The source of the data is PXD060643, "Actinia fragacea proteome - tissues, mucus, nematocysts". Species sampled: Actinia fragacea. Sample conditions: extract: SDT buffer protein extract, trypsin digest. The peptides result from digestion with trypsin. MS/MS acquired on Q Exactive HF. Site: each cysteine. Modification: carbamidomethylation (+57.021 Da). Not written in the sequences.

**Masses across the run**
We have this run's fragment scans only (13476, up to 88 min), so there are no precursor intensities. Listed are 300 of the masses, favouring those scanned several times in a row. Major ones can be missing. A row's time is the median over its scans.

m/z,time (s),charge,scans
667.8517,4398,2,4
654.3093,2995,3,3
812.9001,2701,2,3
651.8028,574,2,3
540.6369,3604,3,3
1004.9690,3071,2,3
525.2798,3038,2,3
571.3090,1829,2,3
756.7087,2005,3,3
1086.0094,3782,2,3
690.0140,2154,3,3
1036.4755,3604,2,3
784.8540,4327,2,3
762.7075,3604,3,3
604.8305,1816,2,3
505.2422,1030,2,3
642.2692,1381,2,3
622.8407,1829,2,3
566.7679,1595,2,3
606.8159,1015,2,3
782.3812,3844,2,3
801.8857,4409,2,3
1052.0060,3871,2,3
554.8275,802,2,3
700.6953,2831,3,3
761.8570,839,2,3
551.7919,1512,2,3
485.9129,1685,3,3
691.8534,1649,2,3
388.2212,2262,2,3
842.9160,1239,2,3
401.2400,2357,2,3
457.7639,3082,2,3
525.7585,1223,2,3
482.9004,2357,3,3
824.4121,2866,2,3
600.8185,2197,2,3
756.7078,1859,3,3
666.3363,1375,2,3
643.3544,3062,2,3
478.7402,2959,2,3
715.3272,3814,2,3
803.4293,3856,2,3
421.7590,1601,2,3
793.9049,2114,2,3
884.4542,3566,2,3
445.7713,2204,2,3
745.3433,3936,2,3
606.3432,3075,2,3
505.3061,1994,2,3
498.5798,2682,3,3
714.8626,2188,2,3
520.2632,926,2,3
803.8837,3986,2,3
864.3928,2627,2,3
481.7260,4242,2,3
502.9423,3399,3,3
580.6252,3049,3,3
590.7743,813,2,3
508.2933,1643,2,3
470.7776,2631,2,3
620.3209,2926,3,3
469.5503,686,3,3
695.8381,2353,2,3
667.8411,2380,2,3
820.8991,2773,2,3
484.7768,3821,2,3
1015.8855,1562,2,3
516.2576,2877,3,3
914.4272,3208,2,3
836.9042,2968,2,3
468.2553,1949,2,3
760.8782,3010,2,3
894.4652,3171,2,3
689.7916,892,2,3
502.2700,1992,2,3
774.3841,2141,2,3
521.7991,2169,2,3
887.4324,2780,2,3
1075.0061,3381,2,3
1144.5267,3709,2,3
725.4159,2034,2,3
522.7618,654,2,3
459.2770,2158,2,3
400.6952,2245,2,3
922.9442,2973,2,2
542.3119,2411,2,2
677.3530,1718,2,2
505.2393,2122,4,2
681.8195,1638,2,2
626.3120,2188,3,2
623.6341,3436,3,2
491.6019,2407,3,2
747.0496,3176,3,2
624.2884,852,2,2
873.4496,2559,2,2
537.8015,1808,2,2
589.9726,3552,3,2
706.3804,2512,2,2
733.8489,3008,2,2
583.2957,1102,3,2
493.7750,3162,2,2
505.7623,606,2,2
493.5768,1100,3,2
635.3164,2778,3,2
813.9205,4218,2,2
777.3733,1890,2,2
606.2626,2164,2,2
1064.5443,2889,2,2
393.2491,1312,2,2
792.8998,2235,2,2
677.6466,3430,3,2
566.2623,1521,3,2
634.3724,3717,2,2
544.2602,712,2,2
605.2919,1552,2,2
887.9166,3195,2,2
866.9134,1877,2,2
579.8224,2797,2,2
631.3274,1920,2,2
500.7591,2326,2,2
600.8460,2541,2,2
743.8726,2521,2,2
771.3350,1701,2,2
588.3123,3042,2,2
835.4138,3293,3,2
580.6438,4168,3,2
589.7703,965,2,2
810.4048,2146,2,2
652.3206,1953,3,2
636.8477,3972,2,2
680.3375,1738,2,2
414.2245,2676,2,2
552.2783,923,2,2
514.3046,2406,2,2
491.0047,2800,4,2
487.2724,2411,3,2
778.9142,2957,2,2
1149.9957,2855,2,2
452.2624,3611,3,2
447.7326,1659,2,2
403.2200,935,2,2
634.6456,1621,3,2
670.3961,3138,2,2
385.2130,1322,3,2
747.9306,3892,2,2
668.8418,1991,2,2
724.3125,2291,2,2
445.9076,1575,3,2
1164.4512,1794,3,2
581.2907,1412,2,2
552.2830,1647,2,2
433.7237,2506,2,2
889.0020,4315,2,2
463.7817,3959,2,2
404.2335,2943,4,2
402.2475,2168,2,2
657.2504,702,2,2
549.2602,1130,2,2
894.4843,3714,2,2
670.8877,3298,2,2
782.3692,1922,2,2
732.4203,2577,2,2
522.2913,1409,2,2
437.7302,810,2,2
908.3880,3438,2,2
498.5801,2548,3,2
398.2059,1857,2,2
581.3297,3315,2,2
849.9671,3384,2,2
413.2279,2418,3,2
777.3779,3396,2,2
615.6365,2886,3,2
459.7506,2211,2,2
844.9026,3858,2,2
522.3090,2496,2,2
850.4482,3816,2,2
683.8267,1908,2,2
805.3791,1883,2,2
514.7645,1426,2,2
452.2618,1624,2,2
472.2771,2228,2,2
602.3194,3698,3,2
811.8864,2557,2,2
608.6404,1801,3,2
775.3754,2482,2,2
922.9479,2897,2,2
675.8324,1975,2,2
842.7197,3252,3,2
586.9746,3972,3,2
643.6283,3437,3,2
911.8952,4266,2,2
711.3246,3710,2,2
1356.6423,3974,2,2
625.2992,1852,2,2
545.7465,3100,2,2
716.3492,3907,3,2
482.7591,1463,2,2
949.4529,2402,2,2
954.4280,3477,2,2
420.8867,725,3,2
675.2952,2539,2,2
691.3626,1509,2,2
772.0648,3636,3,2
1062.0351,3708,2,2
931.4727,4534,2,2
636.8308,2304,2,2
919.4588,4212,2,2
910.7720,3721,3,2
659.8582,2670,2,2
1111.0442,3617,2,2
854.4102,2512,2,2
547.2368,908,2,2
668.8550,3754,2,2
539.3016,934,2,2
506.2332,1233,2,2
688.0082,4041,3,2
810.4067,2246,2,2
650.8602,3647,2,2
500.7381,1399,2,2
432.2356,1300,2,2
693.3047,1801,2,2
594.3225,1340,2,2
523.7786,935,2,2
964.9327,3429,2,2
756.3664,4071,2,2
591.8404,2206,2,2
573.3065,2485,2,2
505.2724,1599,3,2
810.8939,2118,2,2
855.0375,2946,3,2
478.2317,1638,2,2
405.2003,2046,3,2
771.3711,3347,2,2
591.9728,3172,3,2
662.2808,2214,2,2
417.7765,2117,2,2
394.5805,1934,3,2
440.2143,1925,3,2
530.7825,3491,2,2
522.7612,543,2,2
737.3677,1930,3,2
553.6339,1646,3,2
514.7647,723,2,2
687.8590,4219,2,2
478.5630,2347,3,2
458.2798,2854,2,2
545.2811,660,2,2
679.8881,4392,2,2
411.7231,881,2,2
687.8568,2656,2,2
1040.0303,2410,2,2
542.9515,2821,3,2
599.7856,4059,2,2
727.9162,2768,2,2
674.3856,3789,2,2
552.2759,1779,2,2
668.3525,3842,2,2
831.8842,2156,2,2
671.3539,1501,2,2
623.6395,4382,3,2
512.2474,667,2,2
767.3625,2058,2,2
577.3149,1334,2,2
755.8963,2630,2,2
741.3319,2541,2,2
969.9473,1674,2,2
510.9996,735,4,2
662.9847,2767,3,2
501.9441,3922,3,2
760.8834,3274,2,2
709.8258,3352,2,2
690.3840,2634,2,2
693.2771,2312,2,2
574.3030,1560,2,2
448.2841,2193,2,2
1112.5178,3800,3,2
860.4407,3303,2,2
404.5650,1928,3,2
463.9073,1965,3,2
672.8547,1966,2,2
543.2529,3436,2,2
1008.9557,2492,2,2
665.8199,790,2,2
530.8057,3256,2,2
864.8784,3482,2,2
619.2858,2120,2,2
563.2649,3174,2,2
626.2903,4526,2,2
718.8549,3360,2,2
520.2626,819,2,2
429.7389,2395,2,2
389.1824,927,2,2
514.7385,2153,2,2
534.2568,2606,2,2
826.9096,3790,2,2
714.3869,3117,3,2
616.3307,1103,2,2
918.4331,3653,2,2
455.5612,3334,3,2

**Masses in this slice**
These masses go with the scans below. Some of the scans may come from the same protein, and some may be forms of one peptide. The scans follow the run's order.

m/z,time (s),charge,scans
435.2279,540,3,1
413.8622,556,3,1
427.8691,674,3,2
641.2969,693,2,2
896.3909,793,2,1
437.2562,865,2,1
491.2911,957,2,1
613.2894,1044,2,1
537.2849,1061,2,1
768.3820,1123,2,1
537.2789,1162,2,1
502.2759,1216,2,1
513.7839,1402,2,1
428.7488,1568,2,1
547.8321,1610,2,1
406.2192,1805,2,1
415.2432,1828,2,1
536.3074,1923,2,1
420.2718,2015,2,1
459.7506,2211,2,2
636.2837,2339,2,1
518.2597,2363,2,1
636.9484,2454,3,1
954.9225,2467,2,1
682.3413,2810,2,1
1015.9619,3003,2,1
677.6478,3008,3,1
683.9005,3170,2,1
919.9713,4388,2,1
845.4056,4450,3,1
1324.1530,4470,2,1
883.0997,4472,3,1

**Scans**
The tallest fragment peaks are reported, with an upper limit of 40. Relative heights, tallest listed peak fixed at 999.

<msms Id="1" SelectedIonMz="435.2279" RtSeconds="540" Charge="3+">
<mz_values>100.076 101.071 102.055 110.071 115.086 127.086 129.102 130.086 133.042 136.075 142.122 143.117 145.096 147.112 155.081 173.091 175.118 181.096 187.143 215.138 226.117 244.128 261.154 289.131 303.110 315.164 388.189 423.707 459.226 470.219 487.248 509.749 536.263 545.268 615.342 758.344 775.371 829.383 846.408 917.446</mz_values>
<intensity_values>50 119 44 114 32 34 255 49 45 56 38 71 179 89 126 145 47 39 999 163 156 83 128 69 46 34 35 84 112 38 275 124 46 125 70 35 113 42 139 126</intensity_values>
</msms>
Best candidate: TLATAACKPENK
Chance of being right: 0.99
Peak identities:
  147.112 y1
  261.154 y2
  487.248 y4
  244.128 y4 2+
  615.342 y5
  775.371 y6
  388.189 y6 2+
  846.408 y7
  423.707 y7 2+
  917.446 y8
  459.226 y8 2+
  509.749 y9 2+
  545.268 y10 2+
  215.138 b2
  129.102 y1-H2O
  130.086 y1-NH3
  470.219 y4-NH3
  758.344 y6-NH3
  829.383 y7-NH3
  536.263 y10-H2O 2+
  187.143 a2
  145.096 int AT-CO
  155.081 int AT-H2O
  173.091 int AT
  289.131 int CK
  303.110 int AAC
  315.164 int ATAA
  102.055 imm(E)
  133.042 imm(C(cam))

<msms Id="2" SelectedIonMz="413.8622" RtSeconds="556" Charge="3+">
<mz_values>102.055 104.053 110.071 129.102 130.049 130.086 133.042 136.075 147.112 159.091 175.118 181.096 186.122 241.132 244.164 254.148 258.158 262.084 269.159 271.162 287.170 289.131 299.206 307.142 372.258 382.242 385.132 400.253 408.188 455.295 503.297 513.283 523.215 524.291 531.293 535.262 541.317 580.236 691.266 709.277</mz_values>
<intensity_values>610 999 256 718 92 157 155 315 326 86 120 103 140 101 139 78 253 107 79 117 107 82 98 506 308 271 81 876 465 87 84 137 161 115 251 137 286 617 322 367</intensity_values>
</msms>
Best candidate: KGTIMEGDTCK
Chance of being right: 0.99
Peak identities:
  147.112 y1
  307.142 y2
  408.188 y3
  523.215 y4
  580.236 y5
  709.277 y6
  186.122 b2
  287.170 b3
  400.253 b4
  531.293 b5
  129.102 y1-H2O
  130.086 y1-NH3
  289.131 y2-H2O
  691.266 y6-H2O
  269.159 b3-H2O
  382.242 b4-H2O
  513.283 b5-H2O
  372.258 a4
  503.297 a5
  262.084 int TC
  102.055 imm(E)
  104.053 imm(M)
  133.042 imm(C(cam))

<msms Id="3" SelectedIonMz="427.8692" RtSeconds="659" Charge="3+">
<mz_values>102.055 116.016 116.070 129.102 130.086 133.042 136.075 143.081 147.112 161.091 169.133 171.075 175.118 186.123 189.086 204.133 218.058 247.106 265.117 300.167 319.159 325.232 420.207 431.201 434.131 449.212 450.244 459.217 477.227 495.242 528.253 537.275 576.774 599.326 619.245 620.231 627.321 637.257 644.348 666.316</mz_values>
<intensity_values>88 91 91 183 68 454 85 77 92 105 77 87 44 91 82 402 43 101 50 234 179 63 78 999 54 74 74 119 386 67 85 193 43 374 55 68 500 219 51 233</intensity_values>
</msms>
Best candidate: EYRPVCGTDGK
Chance of being right: 0.99
Peak identities:
  147.112 y1
  204.133 y2
  319.159 y3
  420.207 y4
  477.227 y5
  637.257 y6
  495.242 y9 2+
  576.774 y10 2+
  449.212 b3
  129.102 y1-H2O
  130.086 y1-NH3
  186.123 y2-H2O
  459.217 y5-H2O
  619.245 y6-H2O
  620.231 y6-NH3
  431.201 b3-H2O
  528.253 b4-H2O
  627.321 b5-H2O
  102.055 a1
  265.117 a2
  218.058 int CG
  434.131 int CGTD
  133.042 imm(C(cam))
  136.075 imm(Y)

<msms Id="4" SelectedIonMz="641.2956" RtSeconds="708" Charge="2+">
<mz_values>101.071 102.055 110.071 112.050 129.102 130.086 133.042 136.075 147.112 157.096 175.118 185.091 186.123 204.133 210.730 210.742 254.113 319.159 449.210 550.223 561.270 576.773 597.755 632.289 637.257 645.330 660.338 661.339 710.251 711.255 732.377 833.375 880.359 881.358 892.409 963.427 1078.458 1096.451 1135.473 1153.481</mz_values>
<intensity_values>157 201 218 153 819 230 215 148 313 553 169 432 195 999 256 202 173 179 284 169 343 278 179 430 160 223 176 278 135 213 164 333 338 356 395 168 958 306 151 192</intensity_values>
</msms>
Same neutral mass as scan 3, at another charge. The peaks in common include scan 3's b3, y1, y2, y3, y6 and y10 2+.
Best candidate: EYRPVCGTDGK
Chance of being right: 0.99
Peak identities:
  147.112 y1
  204.133 y2
  319.159 y3
  637.257 y6
  833.375 y8
  576.773 y10 2+
  449.210 b3
  645.330 b5
  963.427 b8
  1078.458 b9
  1135.473 b10
  129.102 y1-H2O
  130.086 y1-NH3
  186.123 y2-H2O
  102.055 a1
  632.289 parent-H2O 2+
  133.042 imm(C(cam))
  136.075 imm(Y)

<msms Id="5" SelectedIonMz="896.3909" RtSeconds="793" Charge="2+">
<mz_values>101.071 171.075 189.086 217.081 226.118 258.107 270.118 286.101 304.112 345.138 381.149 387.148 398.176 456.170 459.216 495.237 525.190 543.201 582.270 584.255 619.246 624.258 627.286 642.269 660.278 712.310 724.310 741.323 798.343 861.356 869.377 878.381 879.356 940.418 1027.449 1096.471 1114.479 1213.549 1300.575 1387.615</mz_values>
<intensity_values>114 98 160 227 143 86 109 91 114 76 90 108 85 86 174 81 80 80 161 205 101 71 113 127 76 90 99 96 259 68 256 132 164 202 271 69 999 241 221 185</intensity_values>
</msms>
Best candidate: SESTSSVSSAASESSSSSK
Chance of being right: 0.99
Peak identities:
  495.237 y5
  582.270 y6
  798.343 y8
  869.377 y9
  940.418 y10
  1027.449 y11
  1114.479 y12
  1213.549 y13
  1300.575 y14
  1387.615 y15
  217.081 b2
  304.112 b3
  1096.471 y12-H2O
  286.101 b3-H2O
  387.148 b4-H2O
  660.278 b7-H2O
  189.086 a2

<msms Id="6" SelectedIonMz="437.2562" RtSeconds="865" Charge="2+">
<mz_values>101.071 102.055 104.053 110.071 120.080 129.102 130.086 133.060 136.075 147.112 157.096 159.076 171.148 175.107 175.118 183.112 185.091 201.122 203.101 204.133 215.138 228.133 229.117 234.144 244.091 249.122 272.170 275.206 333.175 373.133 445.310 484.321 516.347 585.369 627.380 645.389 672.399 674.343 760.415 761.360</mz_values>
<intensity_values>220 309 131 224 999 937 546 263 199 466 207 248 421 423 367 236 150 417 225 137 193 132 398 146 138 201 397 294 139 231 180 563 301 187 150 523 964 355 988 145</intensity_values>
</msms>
Best candidate: LDEAKVAK
Chance of being right: 0.85
Other candidates: another sequence or form, probability 0.15
Peak identities:
  147.112 y1
  445.310 y4
  516.347 y5
  645.389 y6
  760.415 y7
  229.117 b2
  129.102 y1-H2O
  130.086 y1-NH3
  627.380 y6-H2O
  201.122 a2
  102.055 imm(E)

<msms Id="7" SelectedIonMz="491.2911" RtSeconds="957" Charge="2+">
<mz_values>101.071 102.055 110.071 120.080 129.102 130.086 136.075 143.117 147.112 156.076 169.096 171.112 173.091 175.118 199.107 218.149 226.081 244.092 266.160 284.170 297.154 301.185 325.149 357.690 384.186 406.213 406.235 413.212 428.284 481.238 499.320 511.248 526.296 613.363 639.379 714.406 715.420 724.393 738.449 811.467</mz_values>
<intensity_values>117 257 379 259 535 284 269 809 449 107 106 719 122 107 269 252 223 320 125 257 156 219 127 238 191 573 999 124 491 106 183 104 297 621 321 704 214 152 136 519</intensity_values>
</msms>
Best candidate: VAPTNAPIAK
Chance of being right: 0.99
Peak identities:
  147.112 y1
  218.149 y2
  428.284 y4
  499.320 y5
  613.363 y6
  714.406 y7
  811.467 y8
  406.235 y8 2+
  171.112 b2
  129.102 y1-H2O
  130.086 y1-NH3
  143.117 a2
  169.096 int AP
  199.107 int PT
  384.186 int APTN
  481.238 int PTNAP

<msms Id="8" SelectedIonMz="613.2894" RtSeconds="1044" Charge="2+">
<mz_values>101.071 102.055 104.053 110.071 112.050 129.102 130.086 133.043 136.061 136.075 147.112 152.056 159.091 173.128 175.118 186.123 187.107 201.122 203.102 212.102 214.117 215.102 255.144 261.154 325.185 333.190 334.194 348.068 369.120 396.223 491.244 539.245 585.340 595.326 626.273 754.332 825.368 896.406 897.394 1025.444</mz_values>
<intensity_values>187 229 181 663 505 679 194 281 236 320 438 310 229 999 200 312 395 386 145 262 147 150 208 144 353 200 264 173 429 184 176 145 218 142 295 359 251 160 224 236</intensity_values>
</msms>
Best candidate: SIEAAGASGGYDK
Chance of being right: 0.99
Peak identities:
  147.112 y1
  539.245 y5
  626.273 y6
  754.332 y8
  825.368 y9
  896.406 y10
  1025.444 y11
  201.122 b2
  129.102 y1-H2O
  130.086 y1-NH3
  173.128 a2
  102.055 imm(E)
  136.075 imm(Y)

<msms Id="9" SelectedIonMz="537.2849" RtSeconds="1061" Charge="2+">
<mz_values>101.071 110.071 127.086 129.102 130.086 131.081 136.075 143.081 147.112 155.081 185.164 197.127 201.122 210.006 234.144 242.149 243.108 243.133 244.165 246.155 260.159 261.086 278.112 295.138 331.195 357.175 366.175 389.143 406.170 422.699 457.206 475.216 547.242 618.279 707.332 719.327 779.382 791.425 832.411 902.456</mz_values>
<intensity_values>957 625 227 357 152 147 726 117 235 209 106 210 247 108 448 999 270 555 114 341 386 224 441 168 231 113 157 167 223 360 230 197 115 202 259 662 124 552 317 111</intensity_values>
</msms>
Best candidate: AAVITAEGDAR
Chance of being right: 0.99
Peak identities:
  246.155 y2
  547.242 y5
  618.279 y6
  719.327 y7
  832.411 y8
  143.081 b2
  242.149 b3

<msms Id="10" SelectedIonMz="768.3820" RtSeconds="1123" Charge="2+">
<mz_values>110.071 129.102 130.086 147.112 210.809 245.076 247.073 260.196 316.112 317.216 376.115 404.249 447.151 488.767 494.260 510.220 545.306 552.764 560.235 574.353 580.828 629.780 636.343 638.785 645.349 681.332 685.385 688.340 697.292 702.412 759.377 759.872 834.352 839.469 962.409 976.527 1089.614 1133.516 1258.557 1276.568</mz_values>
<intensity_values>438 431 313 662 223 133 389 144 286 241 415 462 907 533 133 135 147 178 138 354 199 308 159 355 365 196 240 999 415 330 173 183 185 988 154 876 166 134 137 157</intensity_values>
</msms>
Best candidate: MDEAIHHQGISGIK
Chance of being right: 0.99
Peak identities:
  147.112 y1
  260.196 y2
  317.216 y3
  404.249 y4
  574.353 y6
  702.412 y7
  839.469 y8
  976.527 y9
  488.767 y9 2+
  1089.614 y10
  545.306 y10 2+
  580.828 y11 2+
  645.349 y12 2+
  247.073 b2
  376.115 b3
  447.151 b4
  560.235 b5
  697.292 b6
  834.352 b7
  962.409 b8
  510.220 b9 2+
  1276.568 b12
  638.785 b12 2+
  129.102 y1-H2O
  130.086 y1-NH3
  685.385 y7-NH3
  636.343 y12-H2O 2+
  1258.557 b12-H2O
  629.780 b12-H2O 2+
  759.377 parent-H2O 2+
  759.872 parent-NH3 2+
  245.076 int DE
  316.112 int DEA
  110.071 imm(H)

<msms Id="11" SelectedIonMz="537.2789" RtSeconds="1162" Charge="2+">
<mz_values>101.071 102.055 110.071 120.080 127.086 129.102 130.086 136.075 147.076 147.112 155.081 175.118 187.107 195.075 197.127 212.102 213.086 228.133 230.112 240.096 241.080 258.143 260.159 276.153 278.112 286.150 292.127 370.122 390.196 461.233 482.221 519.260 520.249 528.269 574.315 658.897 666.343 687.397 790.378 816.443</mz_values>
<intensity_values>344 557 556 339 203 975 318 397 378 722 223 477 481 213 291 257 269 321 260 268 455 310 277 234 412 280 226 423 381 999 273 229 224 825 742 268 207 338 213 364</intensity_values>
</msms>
Best candidate: QEELLANEK
Chance of being right: 0.99
Peak identities:
  147.112 y1
  276.153 y2
  390.196 y3
  461.233 y4
  574.315 y5
  687.397 y6
  816.443 y7
  129.102 y1-H2O
  130.086 y1-NH3
  258.143 y2-H2O
  240.096 b2-H2O
  241.080 b2-NH3
  370.122 b3-NH3
  482.221 b4-H2O
  666.343 b6-H2O
  101.071 a1
  230.112 a2
  528.269 parent-H2O 2+
  102.055 imm(E)

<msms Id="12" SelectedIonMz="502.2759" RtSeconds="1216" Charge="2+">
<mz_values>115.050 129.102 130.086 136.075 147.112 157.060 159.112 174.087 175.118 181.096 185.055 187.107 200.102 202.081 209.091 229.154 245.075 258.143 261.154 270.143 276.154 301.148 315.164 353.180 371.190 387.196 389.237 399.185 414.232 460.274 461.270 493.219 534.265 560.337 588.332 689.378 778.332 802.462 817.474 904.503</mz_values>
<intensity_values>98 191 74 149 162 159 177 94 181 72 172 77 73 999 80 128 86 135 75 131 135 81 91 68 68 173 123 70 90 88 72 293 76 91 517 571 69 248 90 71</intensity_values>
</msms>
Best candidate: SNLTGAALEK
Chance of being right: 0.99
Peak identities:
  147.112 y1
  276.154 y2
  389.237 y3
  460.274 y4
  588.332 y6
  689.378 y7
  802.462 y8
  202.081 b2
  315.164 b3
  129.102 y1-H2O
  130.086 y1-NH3
  258.143 y2-H2O
  185.055 b2-NH3
  399.185 b4-NH3
  174.087 a2
  200.102 int GAA
  301.148 int TGAA

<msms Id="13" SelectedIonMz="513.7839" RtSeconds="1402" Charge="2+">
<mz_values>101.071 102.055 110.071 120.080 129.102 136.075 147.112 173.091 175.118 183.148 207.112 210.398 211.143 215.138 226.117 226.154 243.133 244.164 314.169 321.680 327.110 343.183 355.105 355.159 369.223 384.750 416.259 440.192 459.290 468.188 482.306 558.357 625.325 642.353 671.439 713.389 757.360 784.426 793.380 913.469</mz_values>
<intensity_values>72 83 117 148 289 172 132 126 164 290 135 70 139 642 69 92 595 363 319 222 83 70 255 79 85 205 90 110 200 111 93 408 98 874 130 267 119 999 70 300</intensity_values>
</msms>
Best candidate: IEAAPEQLR
Chance of being right: 0.99
Peak identities:
  175.118 y1
  416.259 y3
  642.353 y5
  321.680 y5 2+
  713.389 y6
  784.426 y7
  913.469 y8
  243.133 b2
  314.169 b3
  625.325 y5-NH3
  215.138 a2
  355.159 int PEQ
  101.071 imm(Q)
  102.055 imm(E)

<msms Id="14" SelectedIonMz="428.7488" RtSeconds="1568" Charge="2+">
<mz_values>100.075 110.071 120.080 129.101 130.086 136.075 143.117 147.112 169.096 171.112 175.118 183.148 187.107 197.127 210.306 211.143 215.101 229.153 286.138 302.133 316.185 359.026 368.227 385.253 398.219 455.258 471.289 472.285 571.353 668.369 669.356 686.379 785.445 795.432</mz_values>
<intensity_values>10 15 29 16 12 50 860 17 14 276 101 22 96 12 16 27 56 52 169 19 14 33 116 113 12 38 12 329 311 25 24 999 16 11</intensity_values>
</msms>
Best candidate: AVDVSPLR
Chance of being right: 0.99
Peak identities:
  175.118 y1
  385.253 y3
  472.285 y4
  571.353 y5
  686.379 y6
  785.445 y7
  171.112 b2
  286.138 b3
  368.227 y3-NH3
  455.258 y4-NH3
  668.369 y6-H2O
  669.356 y6-NH3
  143.117 a2
  169.096 int VS-H2O
  183.148 int PL-CO
  187.107 int VS
  211.143 int PL
  215.101 int VD
  302.133 int DVS

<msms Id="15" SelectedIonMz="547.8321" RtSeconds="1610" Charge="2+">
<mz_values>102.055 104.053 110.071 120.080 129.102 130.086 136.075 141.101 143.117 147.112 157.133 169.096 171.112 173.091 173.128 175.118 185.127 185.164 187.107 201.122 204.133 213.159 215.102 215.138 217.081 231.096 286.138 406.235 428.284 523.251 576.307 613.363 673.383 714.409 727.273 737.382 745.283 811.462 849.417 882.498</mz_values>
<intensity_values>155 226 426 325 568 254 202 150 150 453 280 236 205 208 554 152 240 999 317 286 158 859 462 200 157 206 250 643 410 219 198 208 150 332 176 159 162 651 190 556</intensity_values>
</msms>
Relative to scan 7, the neutral mass is about 113.08 Da heavier. Recurring here: scan 7's y1, y4, y6, y7, y8 and y8 2+.
Best candidate: IVAPTNAPIAK
Chance of being right: 0.99
Peak identities:
  147.112 y1
  428.284 y4
  613.363 y6
  714.409 y7
  811.462 y8
  406.235 y8 2+
  882.498 y9
  213.159 b2
  129.102 y1-H2O
  130.086 y1-NH3
  201.122 y2-NH3
  185.164 a2
  141.101 int AP-CO
  143.117 int VA-CO
  157.133 int IA-CO
  169.096 int AP
  171.112 int VA
  185.127 int IA

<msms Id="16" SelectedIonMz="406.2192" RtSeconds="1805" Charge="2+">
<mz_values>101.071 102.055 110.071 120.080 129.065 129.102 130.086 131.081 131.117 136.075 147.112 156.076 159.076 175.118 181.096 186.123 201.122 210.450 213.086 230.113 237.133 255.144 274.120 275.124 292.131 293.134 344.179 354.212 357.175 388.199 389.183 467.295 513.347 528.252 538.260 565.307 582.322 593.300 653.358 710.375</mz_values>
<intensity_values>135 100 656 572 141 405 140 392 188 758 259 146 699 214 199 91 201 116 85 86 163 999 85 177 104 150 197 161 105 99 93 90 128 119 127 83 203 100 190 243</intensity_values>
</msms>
Best candidate: TGADLVHV
Chance of being right: 0.99
Peak identities:
  255.144 y2
  354.212 y3
  467.295 y4
  582.322 y5
  653.358 y6
  710.375 y7
  159.076 b2
  230.113 b3
  237.133 y2-H2O
  131.081 a2
  101.071 int GA-CO
  129.065 int GA
  357.175 int GADL
  110.071 imm(H)

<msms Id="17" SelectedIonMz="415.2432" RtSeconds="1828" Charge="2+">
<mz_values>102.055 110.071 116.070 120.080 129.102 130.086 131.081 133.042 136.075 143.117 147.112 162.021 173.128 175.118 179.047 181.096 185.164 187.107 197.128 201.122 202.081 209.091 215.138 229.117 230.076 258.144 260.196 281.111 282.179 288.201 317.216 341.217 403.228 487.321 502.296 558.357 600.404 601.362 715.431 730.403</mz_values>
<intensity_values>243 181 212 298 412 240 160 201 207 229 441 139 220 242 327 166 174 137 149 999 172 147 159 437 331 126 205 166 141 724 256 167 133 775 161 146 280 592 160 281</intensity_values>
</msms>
Best candidate: NDIGLGIK
Chance of being right: 0.95
Peak identities:
  147.112 y1
  260.196 y2
  317.216 y3
  487.321 y5
  600.404 y6
  715.431 y7
  230.076 b2
  129.102 y1-H2O
  130.086 y1-NH3
  202.081 a2
  341.217 int IGLG

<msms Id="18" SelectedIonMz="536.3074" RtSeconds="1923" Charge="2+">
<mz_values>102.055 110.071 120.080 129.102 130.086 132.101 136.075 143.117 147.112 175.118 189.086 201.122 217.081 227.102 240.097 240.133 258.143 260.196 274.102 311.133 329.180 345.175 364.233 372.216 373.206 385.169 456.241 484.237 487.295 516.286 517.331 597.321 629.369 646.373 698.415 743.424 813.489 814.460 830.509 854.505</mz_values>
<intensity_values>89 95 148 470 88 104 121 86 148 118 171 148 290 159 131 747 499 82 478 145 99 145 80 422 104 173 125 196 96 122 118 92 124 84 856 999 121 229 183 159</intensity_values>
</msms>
Best candidate: GSLAPESAVLK
Chance of being right: 0.99
Peak identities:
  147.112 y1
  260.196 y2
  517.331 y5
  646.373 y6
  743.424 y7
  372.216 y7 2+
  814.460 y8
  258.143 b3
  329.180 b4
  129.102 y1-H2O
  130.086 y1-NH3
  240.133 b3-H2O
  385.169 int APES
  484.237 int PESAV
  597.321 int PESAVL
  102.055 imm(E)

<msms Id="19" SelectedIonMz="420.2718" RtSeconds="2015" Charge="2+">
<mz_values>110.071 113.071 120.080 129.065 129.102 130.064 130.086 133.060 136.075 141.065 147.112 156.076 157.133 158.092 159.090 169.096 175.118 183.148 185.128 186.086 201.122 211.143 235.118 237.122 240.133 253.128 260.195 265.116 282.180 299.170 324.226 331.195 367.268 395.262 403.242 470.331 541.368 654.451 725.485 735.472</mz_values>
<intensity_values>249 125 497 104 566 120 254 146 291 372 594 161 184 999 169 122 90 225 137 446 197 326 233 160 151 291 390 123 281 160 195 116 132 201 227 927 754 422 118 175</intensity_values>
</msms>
Best candidate: NALAPIIK
Chance of being right: 0.99
Peak identities:
  147.112 y1
  260.195 y2
  470.331 y4
  541.368 y5
  654.451 y6
  725.485 y7
  186.086 b2
  299.170 b3
  129.102 y1-H2O
  130.086 y1-NH3
  158.092 a2
  157.133 int AL-CO
  169.096 int AP
  183.148 int PI-CO
  185.128 int AL
  211.143 int PI
  282.180 int LAP
  324.226 int PII
  395.262 int LAPI

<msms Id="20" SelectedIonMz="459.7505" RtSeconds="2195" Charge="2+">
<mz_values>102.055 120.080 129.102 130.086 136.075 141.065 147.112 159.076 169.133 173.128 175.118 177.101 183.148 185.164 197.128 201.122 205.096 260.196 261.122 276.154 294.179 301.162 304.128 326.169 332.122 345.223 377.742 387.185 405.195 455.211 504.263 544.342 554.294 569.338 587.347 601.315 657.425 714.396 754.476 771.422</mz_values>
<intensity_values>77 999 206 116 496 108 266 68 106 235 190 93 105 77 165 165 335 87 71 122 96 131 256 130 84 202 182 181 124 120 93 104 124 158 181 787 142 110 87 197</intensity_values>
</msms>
Best candidate: FGLPVEEK
Chance of being right: 0.99
Peak identities:
  147.112 y1
  276.154 y2
  405.195 y3
  504.263 y4
  601.315 y5
  301.162 y5 2+
  714.396 y6
  771.422 y7
  205.096 b2
  129.102 y1-H2O
  130.086 y1-NH3
  387.185 y3-H2O
  177.101 a2
  169.133 int PV-CO
  197.128 int PV
  326.169 int PVE
  455.211 int PVEE
  102.055 imm(E)
  120.080 imm(F)

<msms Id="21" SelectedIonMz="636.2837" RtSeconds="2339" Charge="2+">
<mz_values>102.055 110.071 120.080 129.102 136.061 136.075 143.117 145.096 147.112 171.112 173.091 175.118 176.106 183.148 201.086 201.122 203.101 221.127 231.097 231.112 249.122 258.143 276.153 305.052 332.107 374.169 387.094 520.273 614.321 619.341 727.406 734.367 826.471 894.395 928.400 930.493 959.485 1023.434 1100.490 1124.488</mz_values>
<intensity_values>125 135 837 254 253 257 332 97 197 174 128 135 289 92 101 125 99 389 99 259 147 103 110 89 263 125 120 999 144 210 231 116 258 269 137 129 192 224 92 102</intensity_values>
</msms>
Best candidate: FTECDVPFEK
Chance of being right: 0.99
Peak identities:
  147.112 y1
  276.153 y2
  520.273 y4
  619.341 y5
  734.367 y6
  894.395 y7
  1023.434 y8
  1124.488 y9
  249.122 b2
  129.102 y1-H2O
  258.143 y2-H2O
  231.112 b2-H2O
  221.127 a2
  203.101 int TE-CO
  231.097 int TE
  374.169 int PFE
  102.055 imm(E)
  120.080 imm(F)

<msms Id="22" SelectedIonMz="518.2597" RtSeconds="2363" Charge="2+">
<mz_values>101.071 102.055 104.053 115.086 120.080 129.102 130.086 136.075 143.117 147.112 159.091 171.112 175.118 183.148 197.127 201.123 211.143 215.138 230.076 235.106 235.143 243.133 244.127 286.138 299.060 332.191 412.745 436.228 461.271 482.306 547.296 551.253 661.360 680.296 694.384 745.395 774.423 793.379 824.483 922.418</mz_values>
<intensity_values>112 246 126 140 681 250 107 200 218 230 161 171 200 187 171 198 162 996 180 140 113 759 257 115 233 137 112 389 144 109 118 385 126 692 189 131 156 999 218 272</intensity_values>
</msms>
Best candidate: LEIEDFNR
Chance of being right: 0.99
Peak identities:
  175.118 y1
  436.228 y3
  551.253 y4
  680.296 y5
  793.379 y6
  922.418 y7
  243.133 b2
  215.138 a2
  102.055 imm(E)
  120.080 imm(F)

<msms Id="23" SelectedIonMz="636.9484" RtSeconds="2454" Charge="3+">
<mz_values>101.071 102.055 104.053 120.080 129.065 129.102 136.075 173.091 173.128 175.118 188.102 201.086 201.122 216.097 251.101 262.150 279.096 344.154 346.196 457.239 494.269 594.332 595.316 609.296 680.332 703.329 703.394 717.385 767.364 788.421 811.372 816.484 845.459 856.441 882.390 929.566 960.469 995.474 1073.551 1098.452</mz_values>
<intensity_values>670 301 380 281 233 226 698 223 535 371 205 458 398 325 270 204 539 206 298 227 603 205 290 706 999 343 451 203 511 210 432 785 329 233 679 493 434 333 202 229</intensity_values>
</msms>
Best candidate: AGNFEHQANEMADTAFR
Chance of being right: 0.90
Peak identities:
  175.118 y1
  494.269 y4
  609.296 y5
  680.332 y6
  811.372 y7
  129.065 b2
  1098.452 b10
  101.071 a2
  102.055 imm(E)
  104.053 imm(M)
  120.080 imm(F)

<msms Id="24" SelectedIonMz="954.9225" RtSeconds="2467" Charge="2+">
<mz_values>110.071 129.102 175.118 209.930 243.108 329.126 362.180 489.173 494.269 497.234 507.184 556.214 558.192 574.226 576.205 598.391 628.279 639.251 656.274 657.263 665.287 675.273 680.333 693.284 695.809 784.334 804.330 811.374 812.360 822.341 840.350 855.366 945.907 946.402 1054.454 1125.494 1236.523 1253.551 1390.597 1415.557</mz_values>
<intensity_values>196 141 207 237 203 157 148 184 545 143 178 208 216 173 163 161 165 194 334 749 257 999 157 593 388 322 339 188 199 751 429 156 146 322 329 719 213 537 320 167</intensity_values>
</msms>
The same neutral mass as scan 23, in a different charge state and at about the same time. Shared peaks include that scan's y1, y4, y6 and y7.
Best candidate: AGNFEHQANEMADTAFR
Chance of being right: 0.99
Peak identities:
  175.118 y1
  494.269 y4
  680.333 y6
  811.374 y7
  1054.454 y9
  1125.494 y10
  1253.551 y11
  1390.597 y12
  695.809 y12 2+
  243.108 b3
  656.274 b6
  784.334 b7
  855.366 b8
  1415.557 b13
  1236.523 y11-NH3
  639.251 b6-NH3
  628.279 a6
  945.907 parent-H2O 2+
  946.402 parent-NH3 2+
  110.071 imm(H)

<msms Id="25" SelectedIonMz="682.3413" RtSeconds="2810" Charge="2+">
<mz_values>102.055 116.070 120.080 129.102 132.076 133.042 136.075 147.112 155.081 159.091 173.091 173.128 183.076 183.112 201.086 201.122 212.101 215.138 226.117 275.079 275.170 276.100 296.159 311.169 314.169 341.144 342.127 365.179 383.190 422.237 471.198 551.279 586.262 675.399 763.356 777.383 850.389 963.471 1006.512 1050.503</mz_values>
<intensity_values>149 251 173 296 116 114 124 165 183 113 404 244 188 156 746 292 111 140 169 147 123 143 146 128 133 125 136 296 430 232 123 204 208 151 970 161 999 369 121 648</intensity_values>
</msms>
Best candidate: EALSLSPDEFQK
Chance of being right: 0.99
Peak identities:
  147.112 y1
  275.170 y2
  422.237 y3
  551.279 y4
  763.356 y6
  850.389 y7
  963.471 y8
  1050.503 y9
  201.086 b2
  314.169 b3
  129.102 y1-H2O
  183.076 b2-H2O
  296.159 b3-H2O
  383.190 b4-H2O
  102.055 a1
  173.091 a2
  173.128 int LS-CO
  183.112 int LS-H2O
  201.122 int LS
  342.127 int PDE
  120.080 imm(F)

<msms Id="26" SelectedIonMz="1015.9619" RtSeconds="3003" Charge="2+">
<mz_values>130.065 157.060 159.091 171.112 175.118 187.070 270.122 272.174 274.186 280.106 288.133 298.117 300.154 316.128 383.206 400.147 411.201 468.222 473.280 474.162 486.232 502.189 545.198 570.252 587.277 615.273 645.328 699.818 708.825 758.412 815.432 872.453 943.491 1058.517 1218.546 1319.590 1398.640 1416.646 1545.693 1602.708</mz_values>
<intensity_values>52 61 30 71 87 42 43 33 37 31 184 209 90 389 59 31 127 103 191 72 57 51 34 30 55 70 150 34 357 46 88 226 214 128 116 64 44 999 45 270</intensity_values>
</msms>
Best candidate: EWIGEPTCDAGGLGDQAVR
Chance of being right: 0.99
Peak identities:
  175.118 y1
  274.186 y2
  473.280 y4
  645.328 y6
  758.412 y7
  815.432 y8
  872.453 y9
  943.491 y10
  1058.517 y11
  1218.546 y12
  1319.590 y13
  1416.646 y14
  708.825 y14 2+
  1545.693 y15
  1602.708 y16
  316.128 b2
  486.232 b4
  615.273 b5
  1398.640 y14-H2O
  699.818 y14-H2O 2+
  298.117 b2-H2O
  411.201 b3-H2O
  468.222 b4-H2O
  288.133 a2
  587.277 a5
  171.112 int IG
  187.070 int GE
  300.154 int IGE
  474.162 int PTCD
  545.198 int PTCDA
  159.091 imm(W)

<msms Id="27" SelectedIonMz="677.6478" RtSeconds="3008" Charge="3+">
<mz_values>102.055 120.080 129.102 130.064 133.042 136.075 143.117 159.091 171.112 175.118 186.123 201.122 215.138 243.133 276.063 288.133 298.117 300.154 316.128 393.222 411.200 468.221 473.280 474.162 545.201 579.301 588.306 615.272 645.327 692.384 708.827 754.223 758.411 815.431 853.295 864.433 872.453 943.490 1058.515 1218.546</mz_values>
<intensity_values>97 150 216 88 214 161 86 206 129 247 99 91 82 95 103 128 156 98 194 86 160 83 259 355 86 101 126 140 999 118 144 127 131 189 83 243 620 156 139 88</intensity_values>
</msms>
The same neutral mass as scan 26, in a different charge state and at about the same time. Shared peaks include that scan's y6, y7, y8, y9, y10, y11, y12 and y14 2+.
Best candidate: EWIGEPTCDAGGLGDQAVR
Chance of being right: 0.99
Peak identities:
  175.118 y1
  473.280 y4
  588.306 y5
  645.327 y6
  758.411 y7
  815.431 y8
  872.453 y9
  943.490 y10
  1058.515 y11
  1218.546 y12
  708.827 y14 2+
  316.128 b2
  615.272 b5
  298.117 b2-H2O
  411.200 b3-H2O
  468.221 b4-H2O
  102.055 a1
  288.133 a2
  143.117 int IG-CO
  171.112 int IG
  276.063 int CD
  300.154 int IGE
  474.162 int PTCD
  545.201 int PTCDA
  133.042 imm(C(cam))
  159.091 imm(W)

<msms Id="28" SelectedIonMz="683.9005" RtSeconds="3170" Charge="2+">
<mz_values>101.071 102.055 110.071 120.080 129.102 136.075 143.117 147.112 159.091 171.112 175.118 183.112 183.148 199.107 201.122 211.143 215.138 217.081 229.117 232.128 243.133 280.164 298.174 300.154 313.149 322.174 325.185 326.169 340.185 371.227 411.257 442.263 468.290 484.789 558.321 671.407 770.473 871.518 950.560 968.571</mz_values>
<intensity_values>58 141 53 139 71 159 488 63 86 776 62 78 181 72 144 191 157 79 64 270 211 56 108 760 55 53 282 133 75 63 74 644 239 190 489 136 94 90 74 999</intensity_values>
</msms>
Best candidate: GIEVPTVLPNTVK
Chance of being right: 0.99
Peak identities:
  147.112 y1
  558.321 y5
  671.407 y6
  770.473 y7
  871.518 y8
  968.571 y9
  484.789 y9 2+
  171.112 b2
  300.154 b3
  129.102 y1-H2O
  950.560 y9-H2O
  143.117 a2
  183.112 int TV-H2O
  183.148 int LP-CO
  199.107 int PT
  201.122 int TV
  211.143 int LP
  215.138 int IE-CO
  229.117 int EV
  243.133 int IE
  280.164 int VPT-H2O
  298.174 int VPT
  313.149 int PNT
  325.185 int LPN
  326.169 int EVP
  411.257 int PTVL
  102.055 imm(E)

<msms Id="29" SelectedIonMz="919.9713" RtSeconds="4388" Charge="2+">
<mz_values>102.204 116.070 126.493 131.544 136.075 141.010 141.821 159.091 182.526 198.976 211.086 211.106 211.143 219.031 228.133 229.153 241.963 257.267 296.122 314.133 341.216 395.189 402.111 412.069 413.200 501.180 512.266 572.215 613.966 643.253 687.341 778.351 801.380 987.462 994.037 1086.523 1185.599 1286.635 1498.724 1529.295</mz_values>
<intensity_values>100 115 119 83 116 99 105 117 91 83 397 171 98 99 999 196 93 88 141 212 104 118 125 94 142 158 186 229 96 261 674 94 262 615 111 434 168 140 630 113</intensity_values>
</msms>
Best candidate: INLPDTVVWNPWQEK
Chance of being right: 0.99
Peak identities:
  687.341 y5
  801.380 y6
  987.462 y7
  1086.523 y8
  1185.599 y9
  1286.635 y10
  1498.724 y12
  228.133 b2
  341.216 b3
  211.106 b2-NH3
  211.143 int LP
  296.122 int PDT-H2O
  314.133 int PDT
  413.200 int PDTV
  512.266 int PDTVV
  159.091 imm(W)

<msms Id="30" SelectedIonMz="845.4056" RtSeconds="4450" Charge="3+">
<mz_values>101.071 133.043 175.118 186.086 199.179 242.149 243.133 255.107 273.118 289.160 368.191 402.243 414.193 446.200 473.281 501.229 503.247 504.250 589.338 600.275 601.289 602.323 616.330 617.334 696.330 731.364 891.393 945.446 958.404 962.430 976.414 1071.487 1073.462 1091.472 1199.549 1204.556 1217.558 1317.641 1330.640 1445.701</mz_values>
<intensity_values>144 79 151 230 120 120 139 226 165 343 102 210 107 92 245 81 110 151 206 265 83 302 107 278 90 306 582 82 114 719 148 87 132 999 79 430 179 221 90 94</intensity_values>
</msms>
Best candidate: ANSIDSTADTLQLIEACEEAINR
Chance of being right: 0.99
Peak identities:
  175.118 y1
  289.160 y2
  402.243 y3
  473.281 y4
  602.323 y5
  731.364 y6
  891.393 y7
  446.200 y7 2+
  962.430 y8
  1091.472 y9
  1204.556 y10
  1317.641 y11
  1445.701 y12
  186.086 b2
  273.118 b3
  501.229 b5
  976.414 b10
  1217.558 b12
  1330.640 b13
  1073.462 y9-H2O
  255.107 b3-H2O
  368.191 b4-H2O
  958.404 b10-H2O
  1071.487 b11-H2O
  1199.549 b12-H2O
  242.149 int LQ
  243.133 int IE
  101.071 imm(Q)
  133.043 imm(C(cam))

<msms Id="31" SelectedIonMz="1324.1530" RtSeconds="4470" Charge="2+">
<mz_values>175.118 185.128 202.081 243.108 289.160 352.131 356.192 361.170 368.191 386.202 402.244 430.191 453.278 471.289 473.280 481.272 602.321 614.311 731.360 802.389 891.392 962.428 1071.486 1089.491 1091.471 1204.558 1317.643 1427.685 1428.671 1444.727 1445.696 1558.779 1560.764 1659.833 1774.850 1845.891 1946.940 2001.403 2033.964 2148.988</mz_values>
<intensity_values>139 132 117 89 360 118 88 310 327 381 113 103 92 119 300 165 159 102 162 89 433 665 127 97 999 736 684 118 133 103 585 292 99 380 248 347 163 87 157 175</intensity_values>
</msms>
Against scan 30, the neutral mass is about 113.10 Da heavier. Shared peaks include scan 30's y5, y6, y7, y8, y9, y10, y11 and y12. Moved by the same mass: scan 30's b5 to 614.311 (b6 here), b10 to 1089.491 (b11 here).
Best candidate: LANSIDSTADTLQLIEACEEAINR
Chance of being right: 0.99
Peak identities:
  175.118 y1
  289.160 y2
  402.244 y3
  473.280 y4
  602.321 y5
  731.360 y6
  891.392 y7
  962.428 y8
  1091.471 y9
  1204.558 y10
  1317.643 y11
  1445.696 y12
  1558.779 y13
  1659.833 y14
  1774.850 y15
  1845.891 y16
  1946.940 y17
  2033.964 y18
  2148.988 y19
  185.128 b2
  386.202 b4
  614.311 b6
  802.389 b8
  1089.491 b11
  1427.685 y12-H2O
  1428.671 y12-NH3
  368.191 b4-H2O
  481.272 b5-H2O
  1071.486 b11-H2O
  202.081 int NS
  430.191 int NSID

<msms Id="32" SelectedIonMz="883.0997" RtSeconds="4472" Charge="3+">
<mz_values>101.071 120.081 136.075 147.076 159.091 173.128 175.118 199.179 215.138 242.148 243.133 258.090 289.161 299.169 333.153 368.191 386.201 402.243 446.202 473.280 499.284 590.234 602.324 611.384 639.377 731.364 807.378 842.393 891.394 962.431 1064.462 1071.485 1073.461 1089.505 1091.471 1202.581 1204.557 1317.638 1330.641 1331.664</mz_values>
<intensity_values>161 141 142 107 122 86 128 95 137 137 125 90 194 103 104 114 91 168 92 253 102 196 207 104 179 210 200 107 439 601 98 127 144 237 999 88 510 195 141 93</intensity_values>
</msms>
Same neutral mass as scan 31, in a different charge state and at about the same time. Recurring here: scan 31's y4, y5, y6, y7, y8, y9, y10 and y11.
Best candidate: LANSIDSTADTLQLIEACEEAINR
Chance of being right: 0.99
Peak identities:
  175.118 y1
  289.161 y2
  402.243 y3
  473.280 y4
  602.324 y5
  731.364 y6
  891.394 y7
  446.202 y7 2+
  962.431 y8
  1091.471 y9
  1204.557 y10
  1317.638 y11
  299.169 b3
  386.201 b4
  499.284 b5
  1089.505 b11
  1202.581 b12
  1330.641 b13
  1073.461 y9-H2O
  368.191 b4-H2O
  1071.485 b11-H2O
  215.138 int TL
  242.148 int LQ
  243.133 int IE
  101.071 imm(Q)

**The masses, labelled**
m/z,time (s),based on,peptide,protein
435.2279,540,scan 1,TLATAACKPENK,Neurogenic locus notch homolog protein 1-like isoform X1 (A0A6P8IW82)
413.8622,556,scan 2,KGTIMEGDTCK,Neurogenic locus notch homolog protein 1-like isoform X1 (A0A6P8IW82)
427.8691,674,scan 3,EYRPVCGTDGK,Neurogenic locus notch homolog protein 1-like isoform X1 (A0A6P8IW82)
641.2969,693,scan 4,EYRPVCGTDGK,Neurogenic locus notch homolog protein 1-like isoform X1 (A0A6P8IW82)
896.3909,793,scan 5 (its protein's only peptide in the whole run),SESTSSVSSAASESSSSSK,DNA topoisomerase 2 (A0A6P8H7T6) (rests on one peptide)
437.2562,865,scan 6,LDEAKVAK,-
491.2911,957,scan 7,VAPTNAPIAK,Beta-ureidopropionase (A0A6P8HIQ9)
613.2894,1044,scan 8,SIEAAGASGGYDK,Uncharacterized protein LOC116295397 (A0A6P8HUT3)
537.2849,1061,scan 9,AAVITAEGDAR,Prohibitin (A0A6P8HVK6)
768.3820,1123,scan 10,MDEAIHHQGISGIK,Vinculin (A0A6P8HPZ5)
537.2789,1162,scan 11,QEELLANEK,Switch-associated protein 70-like (A0A6P8IQN5)
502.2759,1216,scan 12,SNLTGAALEK,Calmodulin-like (A0A6P8IDX1)
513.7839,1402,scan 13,IEAAPEQLR,Beta-ureidopropionase (A0A6P8HIQ9)
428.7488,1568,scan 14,AVDVSPLR,40S ribosomal protein S5 (A0A6P8J4M8)
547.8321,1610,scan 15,IVAPTNAPIAK,Beta-ureidopropionase (A0A6P8HIQ9)
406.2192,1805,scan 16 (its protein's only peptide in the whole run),TGADLVHV,ATP-dependent (S)-NAD(P)H-hydrate dehydratase (A0A6P8ISN3) (rests on one peptide)
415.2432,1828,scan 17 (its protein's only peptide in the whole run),NDIGLGIK,Vacuolar protein sorting-associated protein 13A-like (A0A6P8HSY8) (rests on one peptide)
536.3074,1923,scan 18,GSLAPESAVLK,dihydroxy-acid dehydratase (A0A6P8IVZ7)
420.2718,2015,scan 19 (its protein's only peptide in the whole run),NALAPIIK,Intraflagellar transport protein 81 homolog (A0A6P8GWX2) (rests on one peptide)
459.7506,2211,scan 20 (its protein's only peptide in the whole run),FGLPVEEK,LOW QUALITY PROTEIN: 2-oxoglutarate-dependent dioxygenase htyE-like (A0A6P8HQ31) (rests on one peptide)
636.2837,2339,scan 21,FTECDVPFEK,Ribose-phosphate pyrophosphokinase 4-like (A0A6P8J9A0)
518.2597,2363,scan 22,LEIEDFNR,dihydroxy-acid dehydratase (A0A6P8IVZ7)
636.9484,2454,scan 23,AGNFEHQANEMADTAFR,Vinculin (A0A6P8HPZ5)
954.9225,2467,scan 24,AGNFEHQANEMADTAFR,Vinculin (A0A6P8HPZ5)
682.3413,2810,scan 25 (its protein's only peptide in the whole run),EALSLSPDEFQK,Thiosulfate:glutathione sulfurtransferase-like (A0A6P8H782) (rests on one peptide)
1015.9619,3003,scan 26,EWIGEPTCDAGGLGDQAVR,Vinculin (A0A6P8HPZ5)
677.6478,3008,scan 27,EWIGEPTCDAGGLGDQAVR,Vinculin (A0A6P8HPZ5)
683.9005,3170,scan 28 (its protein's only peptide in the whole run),GIEVPTVLPNTVK,Intersectin-1-like isoform X1 (A0A6P8HF09) (rests on one peptide)
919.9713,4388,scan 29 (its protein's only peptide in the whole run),INLPDTVVWNPWQEK,glucose-6-phosphate 1-epimerase (A0A6P8IXY1) (rests on one peptide)
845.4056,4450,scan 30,ANSIDSTADTLQLIEACEEAINR,Vinculin (A0A6P8HPZ5)
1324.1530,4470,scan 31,LANSIDSTADTLQLIEACEEAINR,Vinculin (A0A6P8HPZ5)
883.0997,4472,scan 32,LANSIDSTADTLQLIEACEEAINR,Vinculin (A0A6P8HPZ5)

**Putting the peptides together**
- Scans 1, 2, 3 and 4: 3 peptides of Neurogenic locus notch homolog protein 1-like isoform X1 (LOC116305499, A0A6P8IW82, Actinia tenebrosa). These scans cover residues 1513-1523, 1895-1905 and 2115-2126 of its 2347 residues.
- Scans 7, 13 and 15: 3 peptides of Beta-ureidopropionase (LOC116289666, A0A6P8HIQ9, Actinia tenebrosa). These scans cover residues 74-82 and 96-106 of its 402 residues.
- Scans 10, 23, 24, 26, 27, 30, 31 and 32: 5 peptides of Vinculin (LOC116293823, A0A6P8HPZ5, Actinia tenebrosa). These scans cover residues 278-296, 363-376, 519-535 and 599-622 of its 970 residues.
- Scans 18 and 22: 2 peptides of dihydroxy-acid dehydratase (LOC116304635, A0A6P8IVZ7, Actinia tenebrosa). These scans cover residues 284-291 and 382-392 of its 554 residues.